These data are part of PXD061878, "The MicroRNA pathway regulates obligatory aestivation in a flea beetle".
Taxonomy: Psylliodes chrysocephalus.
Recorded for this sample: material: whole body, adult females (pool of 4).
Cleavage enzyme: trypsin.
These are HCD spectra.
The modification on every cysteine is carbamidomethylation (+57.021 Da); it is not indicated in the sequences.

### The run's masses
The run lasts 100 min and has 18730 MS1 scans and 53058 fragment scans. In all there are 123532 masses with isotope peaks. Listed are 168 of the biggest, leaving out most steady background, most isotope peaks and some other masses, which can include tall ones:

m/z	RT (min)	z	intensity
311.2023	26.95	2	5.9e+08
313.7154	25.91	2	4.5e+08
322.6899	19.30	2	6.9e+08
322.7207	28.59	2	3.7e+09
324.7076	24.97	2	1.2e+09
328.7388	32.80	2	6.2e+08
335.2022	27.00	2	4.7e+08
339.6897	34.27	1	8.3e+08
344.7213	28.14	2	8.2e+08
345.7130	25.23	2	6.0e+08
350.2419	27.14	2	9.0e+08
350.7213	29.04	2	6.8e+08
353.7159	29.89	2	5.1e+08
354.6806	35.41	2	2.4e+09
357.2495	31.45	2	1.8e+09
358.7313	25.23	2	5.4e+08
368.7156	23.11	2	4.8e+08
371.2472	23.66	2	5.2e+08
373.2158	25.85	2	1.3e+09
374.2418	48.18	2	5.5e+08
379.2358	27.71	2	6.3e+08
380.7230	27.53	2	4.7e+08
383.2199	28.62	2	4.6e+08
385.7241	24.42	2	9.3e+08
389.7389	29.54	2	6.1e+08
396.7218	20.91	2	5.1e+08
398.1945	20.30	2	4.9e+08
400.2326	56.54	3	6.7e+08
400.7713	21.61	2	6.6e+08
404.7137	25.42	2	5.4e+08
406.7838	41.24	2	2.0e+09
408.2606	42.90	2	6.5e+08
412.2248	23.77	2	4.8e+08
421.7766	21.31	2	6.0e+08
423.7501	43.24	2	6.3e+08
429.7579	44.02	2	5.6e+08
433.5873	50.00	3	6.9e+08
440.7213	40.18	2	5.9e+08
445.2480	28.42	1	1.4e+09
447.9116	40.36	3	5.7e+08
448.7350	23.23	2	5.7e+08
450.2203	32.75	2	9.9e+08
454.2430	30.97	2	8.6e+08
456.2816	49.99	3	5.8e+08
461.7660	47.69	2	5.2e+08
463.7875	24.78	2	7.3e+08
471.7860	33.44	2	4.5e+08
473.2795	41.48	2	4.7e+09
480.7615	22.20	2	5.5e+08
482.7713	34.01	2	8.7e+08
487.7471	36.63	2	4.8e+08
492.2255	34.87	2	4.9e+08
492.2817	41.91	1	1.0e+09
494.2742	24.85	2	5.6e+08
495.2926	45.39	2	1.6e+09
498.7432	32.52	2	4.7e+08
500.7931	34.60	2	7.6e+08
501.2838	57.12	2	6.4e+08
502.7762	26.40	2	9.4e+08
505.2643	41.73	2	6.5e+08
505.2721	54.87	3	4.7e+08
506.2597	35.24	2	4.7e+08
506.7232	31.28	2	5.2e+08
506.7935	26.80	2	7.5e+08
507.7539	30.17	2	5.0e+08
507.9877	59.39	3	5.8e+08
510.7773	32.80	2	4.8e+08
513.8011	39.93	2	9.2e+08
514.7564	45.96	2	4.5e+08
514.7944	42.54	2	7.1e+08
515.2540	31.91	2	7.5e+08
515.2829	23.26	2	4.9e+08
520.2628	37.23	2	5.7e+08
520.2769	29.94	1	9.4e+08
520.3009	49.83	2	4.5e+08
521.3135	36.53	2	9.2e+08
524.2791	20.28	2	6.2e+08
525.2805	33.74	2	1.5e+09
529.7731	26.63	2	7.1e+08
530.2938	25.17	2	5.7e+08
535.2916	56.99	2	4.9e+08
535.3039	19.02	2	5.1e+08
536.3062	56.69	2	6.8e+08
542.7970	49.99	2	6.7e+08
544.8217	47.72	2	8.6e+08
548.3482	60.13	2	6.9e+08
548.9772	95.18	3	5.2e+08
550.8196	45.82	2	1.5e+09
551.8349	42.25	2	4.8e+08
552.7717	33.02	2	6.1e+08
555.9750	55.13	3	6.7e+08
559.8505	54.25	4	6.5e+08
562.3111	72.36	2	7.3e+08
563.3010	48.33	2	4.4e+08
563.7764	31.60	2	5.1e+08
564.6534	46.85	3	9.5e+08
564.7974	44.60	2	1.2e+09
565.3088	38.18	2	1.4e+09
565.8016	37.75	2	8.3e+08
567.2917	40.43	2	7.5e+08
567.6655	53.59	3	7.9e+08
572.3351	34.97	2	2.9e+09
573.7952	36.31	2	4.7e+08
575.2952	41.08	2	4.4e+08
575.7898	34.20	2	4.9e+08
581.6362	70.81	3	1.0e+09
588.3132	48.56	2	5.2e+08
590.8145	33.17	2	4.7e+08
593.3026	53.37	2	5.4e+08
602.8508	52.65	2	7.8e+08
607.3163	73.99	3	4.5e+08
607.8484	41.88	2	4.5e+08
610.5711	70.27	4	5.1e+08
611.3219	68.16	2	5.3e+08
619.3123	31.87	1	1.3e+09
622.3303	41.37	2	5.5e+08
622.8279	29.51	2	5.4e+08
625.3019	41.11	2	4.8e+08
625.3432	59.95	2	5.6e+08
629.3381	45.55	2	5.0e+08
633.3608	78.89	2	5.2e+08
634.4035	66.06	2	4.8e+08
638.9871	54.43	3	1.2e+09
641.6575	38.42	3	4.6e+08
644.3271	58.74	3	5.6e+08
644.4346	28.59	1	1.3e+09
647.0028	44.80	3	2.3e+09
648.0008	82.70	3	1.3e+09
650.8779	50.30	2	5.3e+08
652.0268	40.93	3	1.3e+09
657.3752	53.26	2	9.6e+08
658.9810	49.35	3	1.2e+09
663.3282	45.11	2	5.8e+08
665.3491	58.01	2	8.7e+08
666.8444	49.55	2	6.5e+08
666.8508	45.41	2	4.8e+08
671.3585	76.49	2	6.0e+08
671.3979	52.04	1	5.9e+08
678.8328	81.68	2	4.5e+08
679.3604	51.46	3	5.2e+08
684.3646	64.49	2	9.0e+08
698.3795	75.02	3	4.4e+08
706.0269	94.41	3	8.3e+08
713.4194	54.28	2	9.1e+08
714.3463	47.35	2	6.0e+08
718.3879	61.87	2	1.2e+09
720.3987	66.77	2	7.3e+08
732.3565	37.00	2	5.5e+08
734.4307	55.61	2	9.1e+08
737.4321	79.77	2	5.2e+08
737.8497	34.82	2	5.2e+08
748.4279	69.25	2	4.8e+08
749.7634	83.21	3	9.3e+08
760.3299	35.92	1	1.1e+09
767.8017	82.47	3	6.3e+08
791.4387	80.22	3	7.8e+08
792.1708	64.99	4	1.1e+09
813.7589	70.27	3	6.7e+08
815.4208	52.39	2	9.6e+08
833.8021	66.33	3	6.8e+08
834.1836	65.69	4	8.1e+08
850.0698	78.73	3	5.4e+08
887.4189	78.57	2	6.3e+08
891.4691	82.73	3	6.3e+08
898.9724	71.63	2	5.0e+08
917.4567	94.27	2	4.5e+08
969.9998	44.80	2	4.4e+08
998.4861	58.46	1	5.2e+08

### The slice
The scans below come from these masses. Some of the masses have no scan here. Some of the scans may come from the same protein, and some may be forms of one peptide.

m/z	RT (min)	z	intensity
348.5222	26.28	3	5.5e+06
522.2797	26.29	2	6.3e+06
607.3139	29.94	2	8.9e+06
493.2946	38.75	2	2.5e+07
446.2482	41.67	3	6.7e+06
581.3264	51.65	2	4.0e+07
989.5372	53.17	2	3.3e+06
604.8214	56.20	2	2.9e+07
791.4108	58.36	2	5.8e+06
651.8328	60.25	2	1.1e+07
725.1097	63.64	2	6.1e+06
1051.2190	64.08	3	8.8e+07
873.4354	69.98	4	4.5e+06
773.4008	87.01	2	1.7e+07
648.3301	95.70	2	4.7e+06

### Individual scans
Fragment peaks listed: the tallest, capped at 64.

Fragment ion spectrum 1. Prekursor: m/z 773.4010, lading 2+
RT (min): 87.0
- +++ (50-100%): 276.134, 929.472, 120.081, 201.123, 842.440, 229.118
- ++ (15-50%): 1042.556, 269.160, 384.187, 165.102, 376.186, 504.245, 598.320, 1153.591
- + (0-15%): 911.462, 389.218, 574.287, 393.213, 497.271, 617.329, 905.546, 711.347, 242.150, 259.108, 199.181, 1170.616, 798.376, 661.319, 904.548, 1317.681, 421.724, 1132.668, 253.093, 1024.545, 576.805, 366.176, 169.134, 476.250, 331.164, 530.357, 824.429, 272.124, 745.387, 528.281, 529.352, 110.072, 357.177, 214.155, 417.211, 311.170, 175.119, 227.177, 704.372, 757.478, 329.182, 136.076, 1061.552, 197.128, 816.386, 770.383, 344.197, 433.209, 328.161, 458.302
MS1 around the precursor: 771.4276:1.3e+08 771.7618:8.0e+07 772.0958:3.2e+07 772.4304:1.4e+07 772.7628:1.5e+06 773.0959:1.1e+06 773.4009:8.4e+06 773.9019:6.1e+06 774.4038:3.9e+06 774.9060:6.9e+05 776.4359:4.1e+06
What each peak is:
* 276.134 = int FQ
* 929.472 = y_8
* 120.081 = F immonium
* 201.123 = a_2
* 842.440 = y_7
* 229.118 = b_2
* 1042.556 = y_9
* 269.160 = y_2
* 384.187 = y_3
* 376.186 = b_3
* 504.245 = b_4
* 598.320 = y_5
* 1153.591 = y_10-NH3
* 911.462 = y_8-H2O
* 389.218 = int IFQ
* 574.287 = int PFTID
* 497.271 = y_4
* 617.329 = b_5
* 711.347 = int PFTIDH
* 242.150 = int QL
* 1170.616 = y_10
* 1317.681 = y_11
* 421.724 = y_7++
* 253.093 = int DH
* 1024.545 = y_9-H2O
* 576.805 = y_10-H2O++
* 366.176 = y_3-H2O
* 476.250 = a_4
* 824.429 = y_7-H2O
* 745.387 = y_6
* 110.072 = H immonium
* 214.155 = int QL-CO
* 311.170 = int QLS-H2O
* 329.182 = int QLS
* 433.209 = int SPFT
Likeliest peptide: DIFQLSPFTIDHL, almost certain

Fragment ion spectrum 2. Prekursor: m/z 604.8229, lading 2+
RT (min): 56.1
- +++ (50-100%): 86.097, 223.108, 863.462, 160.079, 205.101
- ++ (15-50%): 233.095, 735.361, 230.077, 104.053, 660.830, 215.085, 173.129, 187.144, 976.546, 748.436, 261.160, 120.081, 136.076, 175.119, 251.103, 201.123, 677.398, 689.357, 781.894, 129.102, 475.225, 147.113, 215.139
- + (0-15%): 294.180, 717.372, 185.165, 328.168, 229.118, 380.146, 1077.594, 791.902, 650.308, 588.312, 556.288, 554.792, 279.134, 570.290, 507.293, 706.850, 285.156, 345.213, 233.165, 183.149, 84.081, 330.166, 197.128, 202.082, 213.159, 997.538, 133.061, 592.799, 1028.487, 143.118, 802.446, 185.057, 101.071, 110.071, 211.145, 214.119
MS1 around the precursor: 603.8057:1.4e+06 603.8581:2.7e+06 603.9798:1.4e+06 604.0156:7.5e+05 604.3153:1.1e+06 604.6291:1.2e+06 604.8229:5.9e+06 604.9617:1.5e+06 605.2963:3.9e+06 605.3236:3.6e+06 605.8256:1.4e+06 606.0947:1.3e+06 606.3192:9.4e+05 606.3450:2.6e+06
What each peak is:
* 86.097 = L/I immonium
* 863.462 = y_8
* 205.101 = a_2
* 233.095 = b_2
* 104.053 = M immonium
* 215.085 = b_2-H2O
* 976.546 = y_9
* 748.436 = y_7
* 120.081 = F immonium
* 677.398 = y_6
* 129.102 = y_1-H2O
* 147.113 = y_1
* 294.180 = y_2
* 328.168 = b_3-H2O
* 1077.594 = y_10
* 507.293 = y_4
* 285.156 = int GLN
* 84.081 = K-NH3 immonium
* 330.166 = int TID
Likeliest peptide: MTIDAGLNVFK, almost certain

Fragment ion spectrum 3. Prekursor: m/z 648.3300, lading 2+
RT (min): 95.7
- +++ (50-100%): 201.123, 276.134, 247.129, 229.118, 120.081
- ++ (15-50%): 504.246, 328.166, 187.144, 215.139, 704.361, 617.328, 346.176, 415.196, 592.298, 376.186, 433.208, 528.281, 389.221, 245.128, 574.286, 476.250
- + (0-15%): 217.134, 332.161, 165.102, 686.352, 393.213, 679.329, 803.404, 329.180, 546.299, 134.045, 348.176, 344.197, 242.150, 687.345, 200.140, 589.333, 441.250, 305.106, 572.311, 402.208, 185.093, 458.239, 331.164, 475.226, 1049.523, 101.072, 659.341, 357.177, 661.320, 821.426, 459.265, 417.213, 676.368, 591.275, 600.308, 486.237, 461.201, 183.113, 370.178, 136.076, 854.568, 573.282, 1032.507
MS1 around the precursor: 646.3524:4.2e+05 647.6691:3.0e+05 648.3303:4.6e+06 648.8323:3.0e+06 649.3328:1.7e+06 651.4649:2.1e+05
Against scan 1, the neutral mass is about 250.14 Da lighter. Shared peaks include scan 1's b_2, b_3, b_4 and b_5. Shifted by that mass: that scan's y_3 to 134.045 (y_1 here), y_4 to 247.129 (y_2 here), y_5 to 348.176 (y_3 here), y_7 to 592.298 (y_5 here), y_8 to 679.329 (y_6 here).
What each peak is:
* 201.123 = a_2
* 276.134 = int FQ
* 247.129 = y_2
* 229.118 = b_2
* 120.081 = F immonium
* 504.246 = b_4
* 328.166 = int PFT-H2O
* 187.144 = int TI-CO
* 215.139 = int TI
* 704.361 = b_6
* 617.328 = b_5
* 346.176 = int PFT
* 592.298 = y_5
* 376.186 = b_3
* 433.208 = int SPFT
* 389.221 = int IFQ
* 245.128 = int PF
* 574.286 = y_5-H2O
* 476.250 = a_4
* 217.134 = int PF-CO
* 332.161 = int SPF
* 686.352 = b_6-H2O
* 679.329 = y_6
* 329.180 = int QLS
* 134.045 = y_1
* 348.176 = y_3
* 242.150 = int QL
* 589.333 = a_5
* 185.093 = int SP
* 1049.523 = b_9
* 101.072 = Q immonium
* 661.320 = y_6-H2O
* 676.368 = a_6
* 600.308 = b_5-NH3
* 486.237 = b_4-H2O
* 1032.507 = b_9-NH3
Likeliest peptide: DIFQLSPFTID, almost certain

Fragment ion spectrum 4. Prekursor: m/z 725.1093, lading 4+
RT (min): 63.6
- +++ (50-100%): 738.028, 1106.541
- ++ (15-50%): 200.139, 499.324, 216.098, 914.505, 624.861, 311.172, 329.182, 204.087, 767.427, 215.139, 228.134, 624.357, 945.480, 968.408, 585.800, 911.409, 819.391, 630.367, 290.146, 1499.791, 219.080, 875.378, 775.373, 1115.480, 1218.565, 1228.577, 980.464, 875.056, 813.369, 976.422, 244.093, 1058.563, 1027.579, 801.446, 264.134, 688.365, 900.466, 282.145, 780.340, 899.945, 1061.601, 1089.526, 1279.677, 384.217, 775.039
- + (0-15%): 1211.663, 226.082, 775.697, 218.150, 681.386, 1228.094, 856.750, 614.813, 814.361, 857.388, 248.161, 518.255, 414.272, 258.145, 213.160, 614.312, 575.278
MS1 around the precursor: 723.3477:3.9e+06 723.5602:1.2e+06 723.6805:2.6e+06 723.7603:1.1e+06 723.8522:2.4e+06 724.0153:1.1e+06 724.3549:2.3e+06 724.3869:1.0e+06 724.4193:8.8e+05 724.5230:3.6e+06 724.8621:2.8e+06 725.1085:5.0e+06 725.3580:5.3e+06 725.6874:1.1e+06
What each peak is:
* 738.028 = y_20+++
* 1106.541 = y_20++
* 200.139 = y_2-H2O
* 499.324 = y_5
* 914.505 = y_8
* 311.172 = b_3-H2O
* 329.182 = b_3
* 767.427 = y_7
* 215.139 = b_2
* 630.367 = y_6
* 1218.565 = b_11-NH3
* 1027.579 = y_9
* 899.945 = y_16++
* 384.217 = y_7++
* 218.150 = y_2
* 1228.094 = y_22++
* 856.750 = y_23+++
Likeliest peptide: ITNINEPGVCHADDLGYLFHMPLAAK isolated at M+1, highly likely

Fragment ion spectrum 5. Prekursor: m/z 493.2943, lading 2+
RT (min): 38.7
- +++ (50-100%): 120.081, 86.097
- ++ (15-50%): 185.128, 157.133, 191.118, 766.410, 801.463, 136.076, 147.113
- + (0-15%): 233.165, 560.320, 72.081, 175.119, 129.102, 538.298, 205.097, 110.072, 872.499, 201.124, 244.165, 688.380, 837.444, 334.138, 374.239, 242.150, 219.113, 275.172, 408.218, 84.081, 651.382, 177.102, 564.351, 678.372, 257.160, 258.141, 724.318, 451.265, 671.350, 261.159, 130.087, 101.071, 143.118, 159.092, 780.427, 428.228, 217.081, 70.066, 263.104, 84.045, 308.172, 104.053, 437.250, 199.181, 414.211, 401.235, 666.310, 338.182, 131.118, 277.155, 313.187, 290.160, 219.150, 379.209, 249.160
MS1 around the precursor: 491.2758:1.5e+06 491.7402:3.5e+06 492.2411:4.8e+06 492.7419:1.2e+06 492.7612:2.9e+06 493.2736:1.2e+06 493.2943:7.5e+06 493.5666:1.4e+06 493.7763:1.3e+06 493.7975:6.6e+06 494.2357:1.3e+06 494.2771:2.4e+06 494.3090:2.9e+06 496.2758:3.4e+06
What each peak is:
* 86.097 = L/I immonium
* 185.128 = b_2
* 157.133 = a_2
* 801.463 = y_6
* 147.113 = y_1
* 560.320 = y_4
* 72.081 = V immonium
* 129.102 = y_1-H2O
* 872.499 = y_7
* 688.380 = y_5
* 374.239 = y_3
* 275.172 = y_2
* 84.081 = K-NH3 immonium
* 257.160 = y_2-H2O
* 258.141 = y_2-NH3
* 671.350 = y_5-NH3
* 130.087 = y_1-NH3
* 101.071 = Q immonium
* 159.092 = W immonium
* 428.228 = int LQW
* 84.045 = Q-NH3 immonium
* 414.211 = int QWV
* 401.235 = y_6++
* 313.187 = int ALQ
Likeliest peptide: LALQWVQK, almost certain

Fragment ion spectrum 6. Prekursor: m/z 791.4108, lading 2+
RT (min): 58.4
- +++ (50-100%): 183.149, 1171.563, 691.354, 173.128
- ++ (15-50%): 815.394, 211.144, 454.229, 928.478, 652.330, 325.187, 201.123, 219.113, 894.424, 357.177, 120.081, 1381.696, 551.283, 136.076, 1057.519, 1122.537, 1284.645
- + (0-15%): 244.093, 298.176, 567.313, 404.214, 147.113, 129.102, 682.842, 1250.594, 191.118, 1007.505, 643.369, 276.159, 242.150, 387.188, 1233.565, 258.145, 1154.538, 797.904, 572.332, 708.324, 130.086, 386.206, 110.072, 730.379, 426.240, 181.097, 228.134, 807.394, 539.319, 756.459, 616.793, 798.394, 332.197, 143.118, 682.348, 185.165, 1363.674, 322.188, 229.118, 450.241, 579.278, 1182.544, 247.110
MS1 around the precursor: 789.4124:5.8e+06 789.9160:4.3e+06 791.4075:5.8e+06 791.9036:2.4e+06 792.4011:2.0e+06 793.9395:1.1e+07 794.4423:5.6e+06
What each peak is:
* 183.149 = int LP-CO
* 1171.563 = y_9
* 691.354 = y_11++
* 173.128 = a_2
* 815.394 = y_6
* 211.144 = int LP
* 454.229 = int PINE
* 928.478 = y_7
* 652.330 = y_5
* 325.187 = int PIN
* 201.123 = b_2
* 357.177 = int INE
* 120.081 = F immonium
* 1381.696 = y_11
* 551.283 = y_4
* 136.076 = Y immonium
* 1057.519 = y_8
* 1284.645 = y_10
* 244.093 = int NE
* 298.176 = b_3
* 567.313 = int PINEL
* 404.214 = y_3
* 147.113 = y_1
* 129.102 = y_1-H2O
* 682.842 = y_11-NH3++
* 276.159 = y_2
* 387.188 = y_3-NH3
* 258.145 = y_2-H2O
* 1154.538 = y_9-NH3
* 130.086 = y_1-NH3
* 386.206 = y_3-H2O
* 730.379 = int PINELY
* 228.134 = int IN
* 682.348 = y_11-H2O++
Likeliest peptide: SLPINELYTFQEK, almost certain

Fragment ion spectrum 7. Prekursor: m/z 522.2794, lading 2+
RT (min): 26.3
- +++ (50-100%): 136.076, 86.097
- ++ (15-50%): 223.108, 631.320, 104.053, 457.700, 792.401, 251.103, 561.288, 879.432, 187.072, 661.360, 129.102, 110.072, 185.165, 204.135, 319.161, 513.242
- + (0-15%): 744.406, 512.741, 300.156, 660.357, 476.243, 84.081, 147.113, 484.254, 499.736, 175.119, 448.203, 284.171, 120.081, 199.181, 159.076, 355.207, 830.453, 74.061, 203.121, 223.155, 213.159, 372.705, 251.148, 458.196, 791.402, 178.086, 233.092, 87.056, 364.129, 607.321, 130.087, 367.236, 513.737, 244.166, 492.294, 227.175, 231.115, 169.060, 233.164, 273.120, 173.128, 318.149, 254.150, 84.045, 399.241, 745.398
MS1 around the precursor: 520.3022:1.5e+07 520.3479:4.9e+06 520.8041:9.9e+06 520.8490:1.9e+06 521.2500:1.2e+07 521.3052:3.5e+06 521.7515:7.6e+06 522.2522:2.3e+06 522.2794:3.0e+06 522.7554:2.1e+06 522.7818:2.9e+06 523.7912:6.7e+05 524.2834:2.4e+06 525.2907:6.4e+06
What each peak is:
* 86.097 = L/I immonium
* 631.320 = y_5
* 879.432 = b_8-H2O
* 187.072 = b_2
* 129.102 = y_1-H2O
* 110.072 = H immonium
* 744.406 = y_6
* 300.156 = b_3
* 84.081 = K-NH3 immonium
* 147.113 = y_1
* 484.254 = y_4
* 284.171 = y_2
* 120.081 = F immonium
* 159.076 = a_2
* 355.207 = y_3
* 372.705 = y_6++
* 130.087 = y_1-NH3
* 169.060 = b_2-H2O
* 84.045 = E-H2O immonium
Likeliest peptide: EGLLFEAHK, almost certain
Likely also present: YSMVIEDGK [z=2] - y_2 204.135, b_2 251.103, y_3 319.161, y_4 448.203, y_5 561.288, y_6 660.357, y_7 791.402

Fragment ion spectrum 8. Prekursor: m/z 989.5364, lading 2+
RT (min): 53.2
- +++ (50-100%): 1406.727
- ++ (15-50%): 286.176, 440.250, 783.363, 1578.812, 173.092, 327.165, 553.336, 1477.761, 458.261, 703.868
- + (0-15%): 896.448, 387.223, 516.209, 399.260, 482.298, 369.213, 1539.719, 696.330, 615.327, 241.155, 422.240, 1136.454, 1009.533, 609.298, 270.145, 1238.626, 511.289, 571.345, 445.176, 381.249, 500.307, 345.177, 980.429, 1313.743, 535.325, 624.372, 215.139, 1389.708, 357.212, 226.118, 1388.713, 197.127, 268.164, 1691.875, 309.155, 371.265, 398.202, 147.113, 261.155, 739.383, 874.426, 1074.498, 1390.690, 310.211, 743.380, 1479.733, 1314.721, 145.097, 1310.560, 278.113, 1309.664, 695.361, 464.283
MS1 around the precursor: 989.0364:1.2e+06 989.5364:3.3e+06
What each peak is:
* 1406.727 = y_13
* 286.176 = b_3
* 783.363 = y_7
* 1578.812 = y_15
* 173.092 = b_2
* 553.336 = b_6-H2O
* 1477.761 = y_14
* 703.868 = y_13++
* 896.448 = y_8
* 399.260 = b_4
* 482.298 = b_5-H2O
* 696.330 = y_6
* 1009.533 = y_9
* 609.298 = y_5
* 270.145 = int TAP
* 1238.626 = y_11
* 511.289 = int PATQL
* 571.345 = b_6
* 381.249 = b_4-H2O
* 500.307 = b_5
* 345.177 = int ISSG
* 624.372 = int PATQLI
* 215.139 = int IT
* 1389.708 = y_13-NH3
* 1388.713 = y_13-H2O
* 197.127 = int IT-H2O
* 268.164 = b_3-H2O
* 371.265 = a_4
* 398.202 = int PATQ
* 147.113 = y_1
* 261.155 = y_2
* 739.383 = y_14++
* 145.097 = a_2
* 278.113 = int YN
* 1309.664 = y_12
Likeliest peptide: TAIITAPATQLISSGQYNK isolated at M+1, almost certain

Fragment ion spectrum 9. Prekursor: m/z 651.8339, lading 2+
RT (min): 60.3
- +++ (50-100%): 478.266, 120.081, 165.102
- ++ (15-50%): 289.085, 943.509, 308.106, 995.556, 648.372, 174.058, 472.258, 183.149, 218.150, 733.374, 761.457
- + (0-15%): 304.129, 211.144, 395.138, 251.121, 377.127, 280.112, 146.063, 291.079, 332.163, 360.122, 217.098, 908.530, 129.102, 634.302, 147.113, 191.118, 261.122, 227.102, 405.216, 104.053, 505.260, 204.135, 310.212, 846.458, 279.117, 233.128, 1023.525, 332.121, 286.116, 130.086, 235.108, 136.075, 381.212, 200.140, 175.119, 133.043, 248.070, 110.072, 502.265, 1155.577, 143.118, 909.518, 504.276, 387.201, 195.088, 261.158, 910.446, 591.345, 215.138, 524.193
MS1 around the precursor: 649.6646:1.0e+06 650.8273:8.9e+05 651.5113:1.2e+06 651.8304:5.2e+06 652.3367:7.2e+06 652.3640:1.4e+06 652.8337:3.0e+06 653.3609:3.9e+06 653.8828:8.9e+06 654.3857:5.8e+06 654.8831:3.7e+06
What each peak is:
* 478.266 = y_4
* 120.081 = F immonium
* 308.106 = b_2
* 995.556 = y_9
* 648.372 = y_6
* 183.149 = int IP-CO
* 218.150 = y_2
* 761.457 = y_7
* 211.144 = int IP
* 395.138 = b_3
* 377.127 = b_3-H2O
* 280.112 = a_2
* 332.163 = int PYA
* 217.098 = int SF-H2O
* 908.530 = y_8
* 129.102 = y_1-H2O
* 147.113 = y_1
* 261.122 = int PY
* 405.216 = int SFLG
* 233.128 = int PY-CO
* 130.086 = y_1-NH3
* 235.108 = int SF
* 136.075 = Y immonium
* 381.212 = y_3
* 200.140 = y_2-H2O
* 133.043 = C(cam) immonium
* 248.070 = int CS
* 1155.577 = y_10
* 261.158 = int FL
* 591.345 = y_5
* 524.193 = b_4-H2O
Likeliest peptide: FCSFLGIPYAK, almost certain

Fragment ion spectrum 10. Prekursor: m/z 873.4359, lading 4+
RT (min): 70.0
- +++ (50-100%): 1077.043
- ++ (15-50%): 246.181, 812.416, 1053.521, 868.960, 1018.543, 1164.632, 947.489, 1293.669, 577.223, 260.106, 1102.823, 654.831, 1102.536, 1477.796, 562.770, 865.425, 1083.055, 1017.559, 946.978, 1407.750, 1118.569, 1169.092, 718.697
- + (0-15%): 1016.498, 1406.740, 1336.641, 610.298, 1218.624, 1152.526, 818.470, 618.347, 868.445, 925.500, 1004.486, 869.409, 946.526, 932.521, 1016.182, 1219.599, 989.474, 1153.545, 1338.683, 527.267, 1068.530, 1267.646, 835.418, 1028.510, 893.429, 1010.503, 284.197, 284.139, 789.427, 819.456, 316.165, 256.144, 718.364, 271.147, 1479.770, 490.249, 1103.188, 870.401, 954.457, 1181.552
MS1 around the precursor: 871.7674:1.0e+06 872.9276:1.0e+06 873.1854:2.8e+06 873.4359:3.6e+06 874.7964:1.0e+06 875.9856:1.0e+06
What each peak is:
* 1077.043 = y_19++
* 246.181 = y_2
* 1053.521 = b_10
* 1164.632 = y_10
* 1293.669 = y_11
* 577.223 = int PYSND
* 1477.796 = y_13
* 1017.559 = y_9
* 946.978 = y_17++
* 1407.750 = y_12 M+1
* 718.697 = y_19+++ M+1
* 1406.740 = y_12
* 1336.641 = b_12
* 1218.624 = y_21++
* 818.470 = y_7
* 618.347 = y_5
* 868.445 = p-H2O++++
* 946.526 = y_8
* 527.267 = b_10++
* 1068.530 = y_19-NH3++
* 1028.510 = y_18++
* 284.197 = int VAL
* 316.165 = b_3
* 718.364 = y_19+++
* 490.249 = y_4
Likeliest peptide: AIMQSGTLHNPWPYSNDVALEFAQSIKEDVK isolated at M+2, almost certain

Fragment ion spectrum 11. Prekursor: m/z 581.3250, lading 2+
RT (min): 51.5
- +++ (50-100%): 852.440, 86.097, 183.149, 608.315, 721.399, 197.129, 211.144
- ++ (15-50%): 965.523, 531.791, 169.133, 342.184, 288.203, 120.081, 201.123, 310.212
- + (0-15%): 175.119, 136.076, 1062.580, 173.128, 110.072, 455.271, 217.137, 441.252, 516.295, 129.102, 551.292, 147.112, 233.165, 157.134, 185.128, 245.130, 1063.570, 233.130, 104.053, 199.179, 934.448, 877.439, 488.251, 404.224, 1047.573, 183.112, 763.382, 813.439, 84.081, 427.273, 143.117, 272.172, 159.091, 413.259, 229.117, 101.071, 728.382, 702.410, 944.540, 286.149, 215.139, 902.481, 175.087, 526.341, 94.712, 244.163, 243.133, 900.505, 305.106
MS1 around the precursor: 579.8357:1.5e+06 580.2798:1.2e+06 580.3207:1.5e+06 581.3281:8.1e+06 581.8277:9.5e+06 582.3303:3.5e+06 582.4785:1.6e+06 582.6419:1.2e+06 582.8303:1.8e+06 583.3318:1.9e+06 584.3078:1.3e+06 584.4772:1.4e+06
What each peak is:
* 852.440 = y_7
* 86.097 = L/I immonium
* 183.149 = int PI-CO
* 608.315 = y_5
* 721.399 = y_6
* 197.129 = b_2
* 211.144 = int PI
* 965.523 = y_8
* 531.791 = y_9++
* 169.133 = a_2
* 342.184 = int PIM
* 120.081 = F immonium
* 310.212 = b_3
* 175.119 = y_1
* 1062.580 = y_9
* 455.271 = int PIML
* 217.137 = int IM-CO
* 441.252 = b_4
* 551.292 = y_4
* 245.130 = int IM
* 104.053 = M immonium
* 404.224 = y_3
* 413.259 = a_4
* 101.071 = Q immonium
* 286.149 = y_2-NH3
Likeliest peptide: VPIMLGFTQR, almost certain

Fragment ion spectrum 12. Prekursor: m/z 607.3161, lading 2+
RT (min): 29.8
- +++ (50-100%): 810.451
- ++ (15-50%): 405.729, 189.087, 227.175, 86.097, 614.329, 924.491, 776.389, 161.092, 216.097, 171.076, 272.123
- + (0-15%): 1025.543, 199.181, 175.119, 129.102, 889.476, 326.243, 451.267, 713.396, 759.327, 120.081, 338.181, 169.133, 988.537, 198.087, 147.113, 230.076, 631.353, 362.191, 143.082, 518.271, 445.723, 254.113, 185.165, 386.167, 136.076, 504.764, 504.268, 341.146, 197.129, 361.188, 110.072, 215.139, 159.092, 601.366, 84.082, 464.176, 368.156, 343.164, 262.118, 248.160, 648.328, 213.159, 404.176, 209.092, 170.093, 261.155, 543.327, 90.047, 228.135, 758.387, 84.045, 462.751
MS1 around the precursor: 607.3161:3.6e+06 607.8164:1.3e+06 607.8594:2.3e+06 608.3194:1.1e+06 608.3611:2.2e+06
What each peak is:
* 810.451 = y_6
* 405.729 = y_6++
* 189.087 = b_2
* 86.097 = L/I immonium
* 614.329 = y_4
* 924.491 = y_7
* 161.092 = a_2
* 216.097 = int TN
* 171.076 = b_2-H2O
* 272.123 = b_3-H2O
* 1025.543 = y_8
* 175.119 = y_1
* 451.267 = y_3
* 713.396 = y_5
* 338.181 = y_2
* 169.133 = int PV-CO
* 198.087 = int TN-H2O
* 386.167 = b_4-H2O
* 136.076 = Y immonium
* 504.764 = y_8-NH3++
* 504.268 = y_8-H2O++
* 197.129 = int PV
* 404.176 = b_4
* 462.751 = y_7++
Likeliest peptide: TSTNPVYLYR, almost certain
Likely also present: ILVIGATGQAGSK [z=2] - y_1 147.113, b_2 227.175, b_3 326.243, y_7 648.328, y_9 776.389, y_10 889.476, y_11 988.537

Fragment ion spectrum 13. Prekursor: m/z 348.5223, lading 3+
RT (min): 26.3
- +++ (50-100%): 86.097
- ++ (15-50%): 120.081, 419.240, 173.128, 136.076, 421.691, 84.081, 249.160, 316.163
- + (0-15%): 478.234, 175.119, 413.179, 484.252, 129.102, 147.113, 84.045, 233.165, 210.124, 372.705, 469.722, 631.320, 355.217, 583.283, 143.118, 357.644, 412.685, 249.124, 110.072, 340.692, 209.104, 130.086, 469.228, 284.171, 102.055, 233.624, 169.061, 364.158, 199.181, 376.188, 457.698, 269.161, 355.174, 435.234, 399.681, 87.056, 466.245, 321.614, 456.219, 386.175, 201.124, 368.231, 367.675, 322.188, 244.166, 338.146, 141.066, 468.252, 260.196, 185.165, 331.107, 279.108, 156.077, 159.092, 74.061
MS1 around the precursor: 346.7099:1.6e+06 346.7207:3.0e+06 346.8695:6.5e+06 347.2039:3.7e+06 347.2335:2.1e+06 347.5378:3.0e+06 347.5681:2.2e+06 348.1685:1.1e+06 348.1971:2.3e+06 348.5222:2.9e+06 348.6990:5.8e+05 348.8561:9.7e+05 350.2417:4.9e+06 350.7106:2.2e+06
Same neutral mass as scan 7, in a different charge state and at about the same time. Recurring here: that scan's y_1, y_2, y_4, y_5 and y_6++.
What each peak is:
* 86.097 = L/I immonium
* 120.081 = F immonium
* 84.081 = K-NH3 immonium
* 316.163 = y_5++
* 484.252 = y_4
* 129.102 = y_1-H2O
* 147.113 = y_1
* 84.045 = E-H2O immonium
* 372.705 = y_6++
* 631.320 = y_5
* 110.072 = H immonium
* 130.086 = y_1-NH3
* 284.171 = y_2
* 102.055 = a_1
* 233.624 = y_4-H2O++
* 169.061 = b_2-H2O
* 466.245 = y_4-H2O
* 338.146 = int EAH
* 74.061 = y_1++
Likeliest peptide: EGLLFEAHK, almost certain

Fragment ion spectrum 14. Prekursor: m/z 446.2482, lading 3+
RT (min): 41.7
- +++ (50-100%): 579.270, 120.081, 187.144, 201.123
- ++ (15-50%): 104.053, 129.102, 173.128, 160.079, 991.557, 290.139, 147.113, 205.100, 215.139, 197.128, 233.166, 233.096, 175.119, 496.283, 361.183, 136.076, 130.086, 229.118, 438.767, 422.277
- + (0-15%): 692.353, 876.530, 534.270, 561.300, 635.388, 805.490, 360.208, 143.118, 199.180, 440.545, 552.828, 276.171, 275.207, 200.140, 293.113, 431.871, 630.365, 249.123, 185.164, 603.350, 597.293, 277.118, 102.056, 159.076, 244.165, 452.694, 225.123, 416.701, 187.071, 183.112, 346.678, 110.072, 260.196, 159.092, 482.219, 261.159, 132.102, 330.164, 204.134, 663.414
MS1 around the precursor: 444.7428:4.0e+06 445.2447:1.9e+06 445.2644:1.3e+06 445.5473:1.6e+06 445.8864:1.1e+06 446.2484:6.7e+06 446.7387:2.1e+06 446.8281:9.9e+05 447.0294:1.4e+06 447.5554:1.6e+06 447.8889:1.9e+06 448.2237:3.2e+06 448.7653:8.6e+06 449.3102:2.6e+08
Relative to scan 2, this peptide measures about 128.09 Da heavier. Shared peaks include scan 2's b_2 and y_1. Shifted by that mass: scan 2's y_2 to 422.277 (y_3 here), y_4 to 635.388 (y_5 here), y_6 to 805.490 (y_7 here), y_7 to 876.530 (y_8 here), y_8 to 991.557 (y_9 here).
What each peak is:
* 120.081 = F immonium
* 104.053 = M immonium
* 129.102 = y_1-H2O
* 991.557 = y_9
* 147.113 = y_1
* 205.100 = a_2
* 233.096 = b_2
* 496.283 = y_9++
* 130.086 = y_1-NH3
* 438.767 = y_8++
* 422.277 = y_3
* 876.530 = y_8
* 635.388 = y_5
* 805.490 = y_7
* 552.828 = y_10++
* 275.207 = y_2
* 603.350 = y_11++
* 330.164 = int TID
Likeliest peptide: MTIDAGLNVFKK, almost certain

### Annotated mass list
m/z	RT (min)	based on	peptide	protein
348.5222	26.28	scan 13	EGLLFEAHK	Carboxylesterase type B domain-containing protein (A0A9P0D7M9)
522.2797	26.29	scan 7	EGLLFEAHK	Carboxylesterase type B domain-containing protein (A0A9P0D7M9)
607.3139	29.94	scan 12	TSTNPVYLYR	Carboxylesterase type B domain-containing protein (A0A9P0D7M9)
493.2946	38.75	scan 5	LALQWVQK	Carboxylesterase type B domain-containing protein (A0A9P0D7M9)
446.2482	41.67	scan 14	MTIDAGLNVFKK	Carboxylesterase type B domain-containing protein (A0A9P0D7M9)
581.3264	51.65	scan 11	VPIMLGFTQR	Carboxylesterase type B domain-containing protein (A0A9P0D7M9)
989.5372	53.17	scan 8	TAIITAPATQLISSGQYNK isolated at M+1	Carboxylesterase type B domain-containing protein (A0A9P0D7M9)
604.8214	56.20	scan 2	MTIDAGLNVFK	Carboxylesterase type B domain-containing protein (A0A9P0D7M9)
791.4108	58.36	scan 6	SLPINELYTFQEK	Carboxylesterase type B domain-containing protein (A0A9P0D7M9)
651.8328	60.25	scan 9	FCSFLGIPYAK	Carboxylesterase type B domain-containing protein (A0A9P0D7M9)
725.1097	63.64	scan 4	ITNINEPGVCHADDLGYLFHMPLAAK isolated at M+1	Carboxylesterase type B domain-containing protein (A0A9P0D7M9)
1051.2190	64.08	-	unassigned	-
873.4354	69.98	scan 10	AIMQSGTLHNPWPYSNDVALEFAQSIKEDVK isolated at M+2	Carboxylesterase type B domain-containing protein (A0A9P0D7M9)
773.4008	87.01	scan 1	DIFQLSPFTIDHL	Carboxylesterase type B domain-containing protein (A0A9P0D7M9)
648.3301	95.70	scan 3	DIFQLSPFTID	Carboxylesterase type B domain-containing protein (A0A9P0D7M9)

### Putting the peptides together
- Scans 1, 2, 3, 4, 5, 6, 7, 8, 9, 10, 11, 12, 13 and 14: 13 peptides of Carboxylesterase type B domain-containing protein (PSYICH_LOCUS13980, A0A9P0D7M9). These scans cover residues 51-61, 192-199, 239-269, 280-292, 313-350, 426-473 and 545-557 of its 557 residues.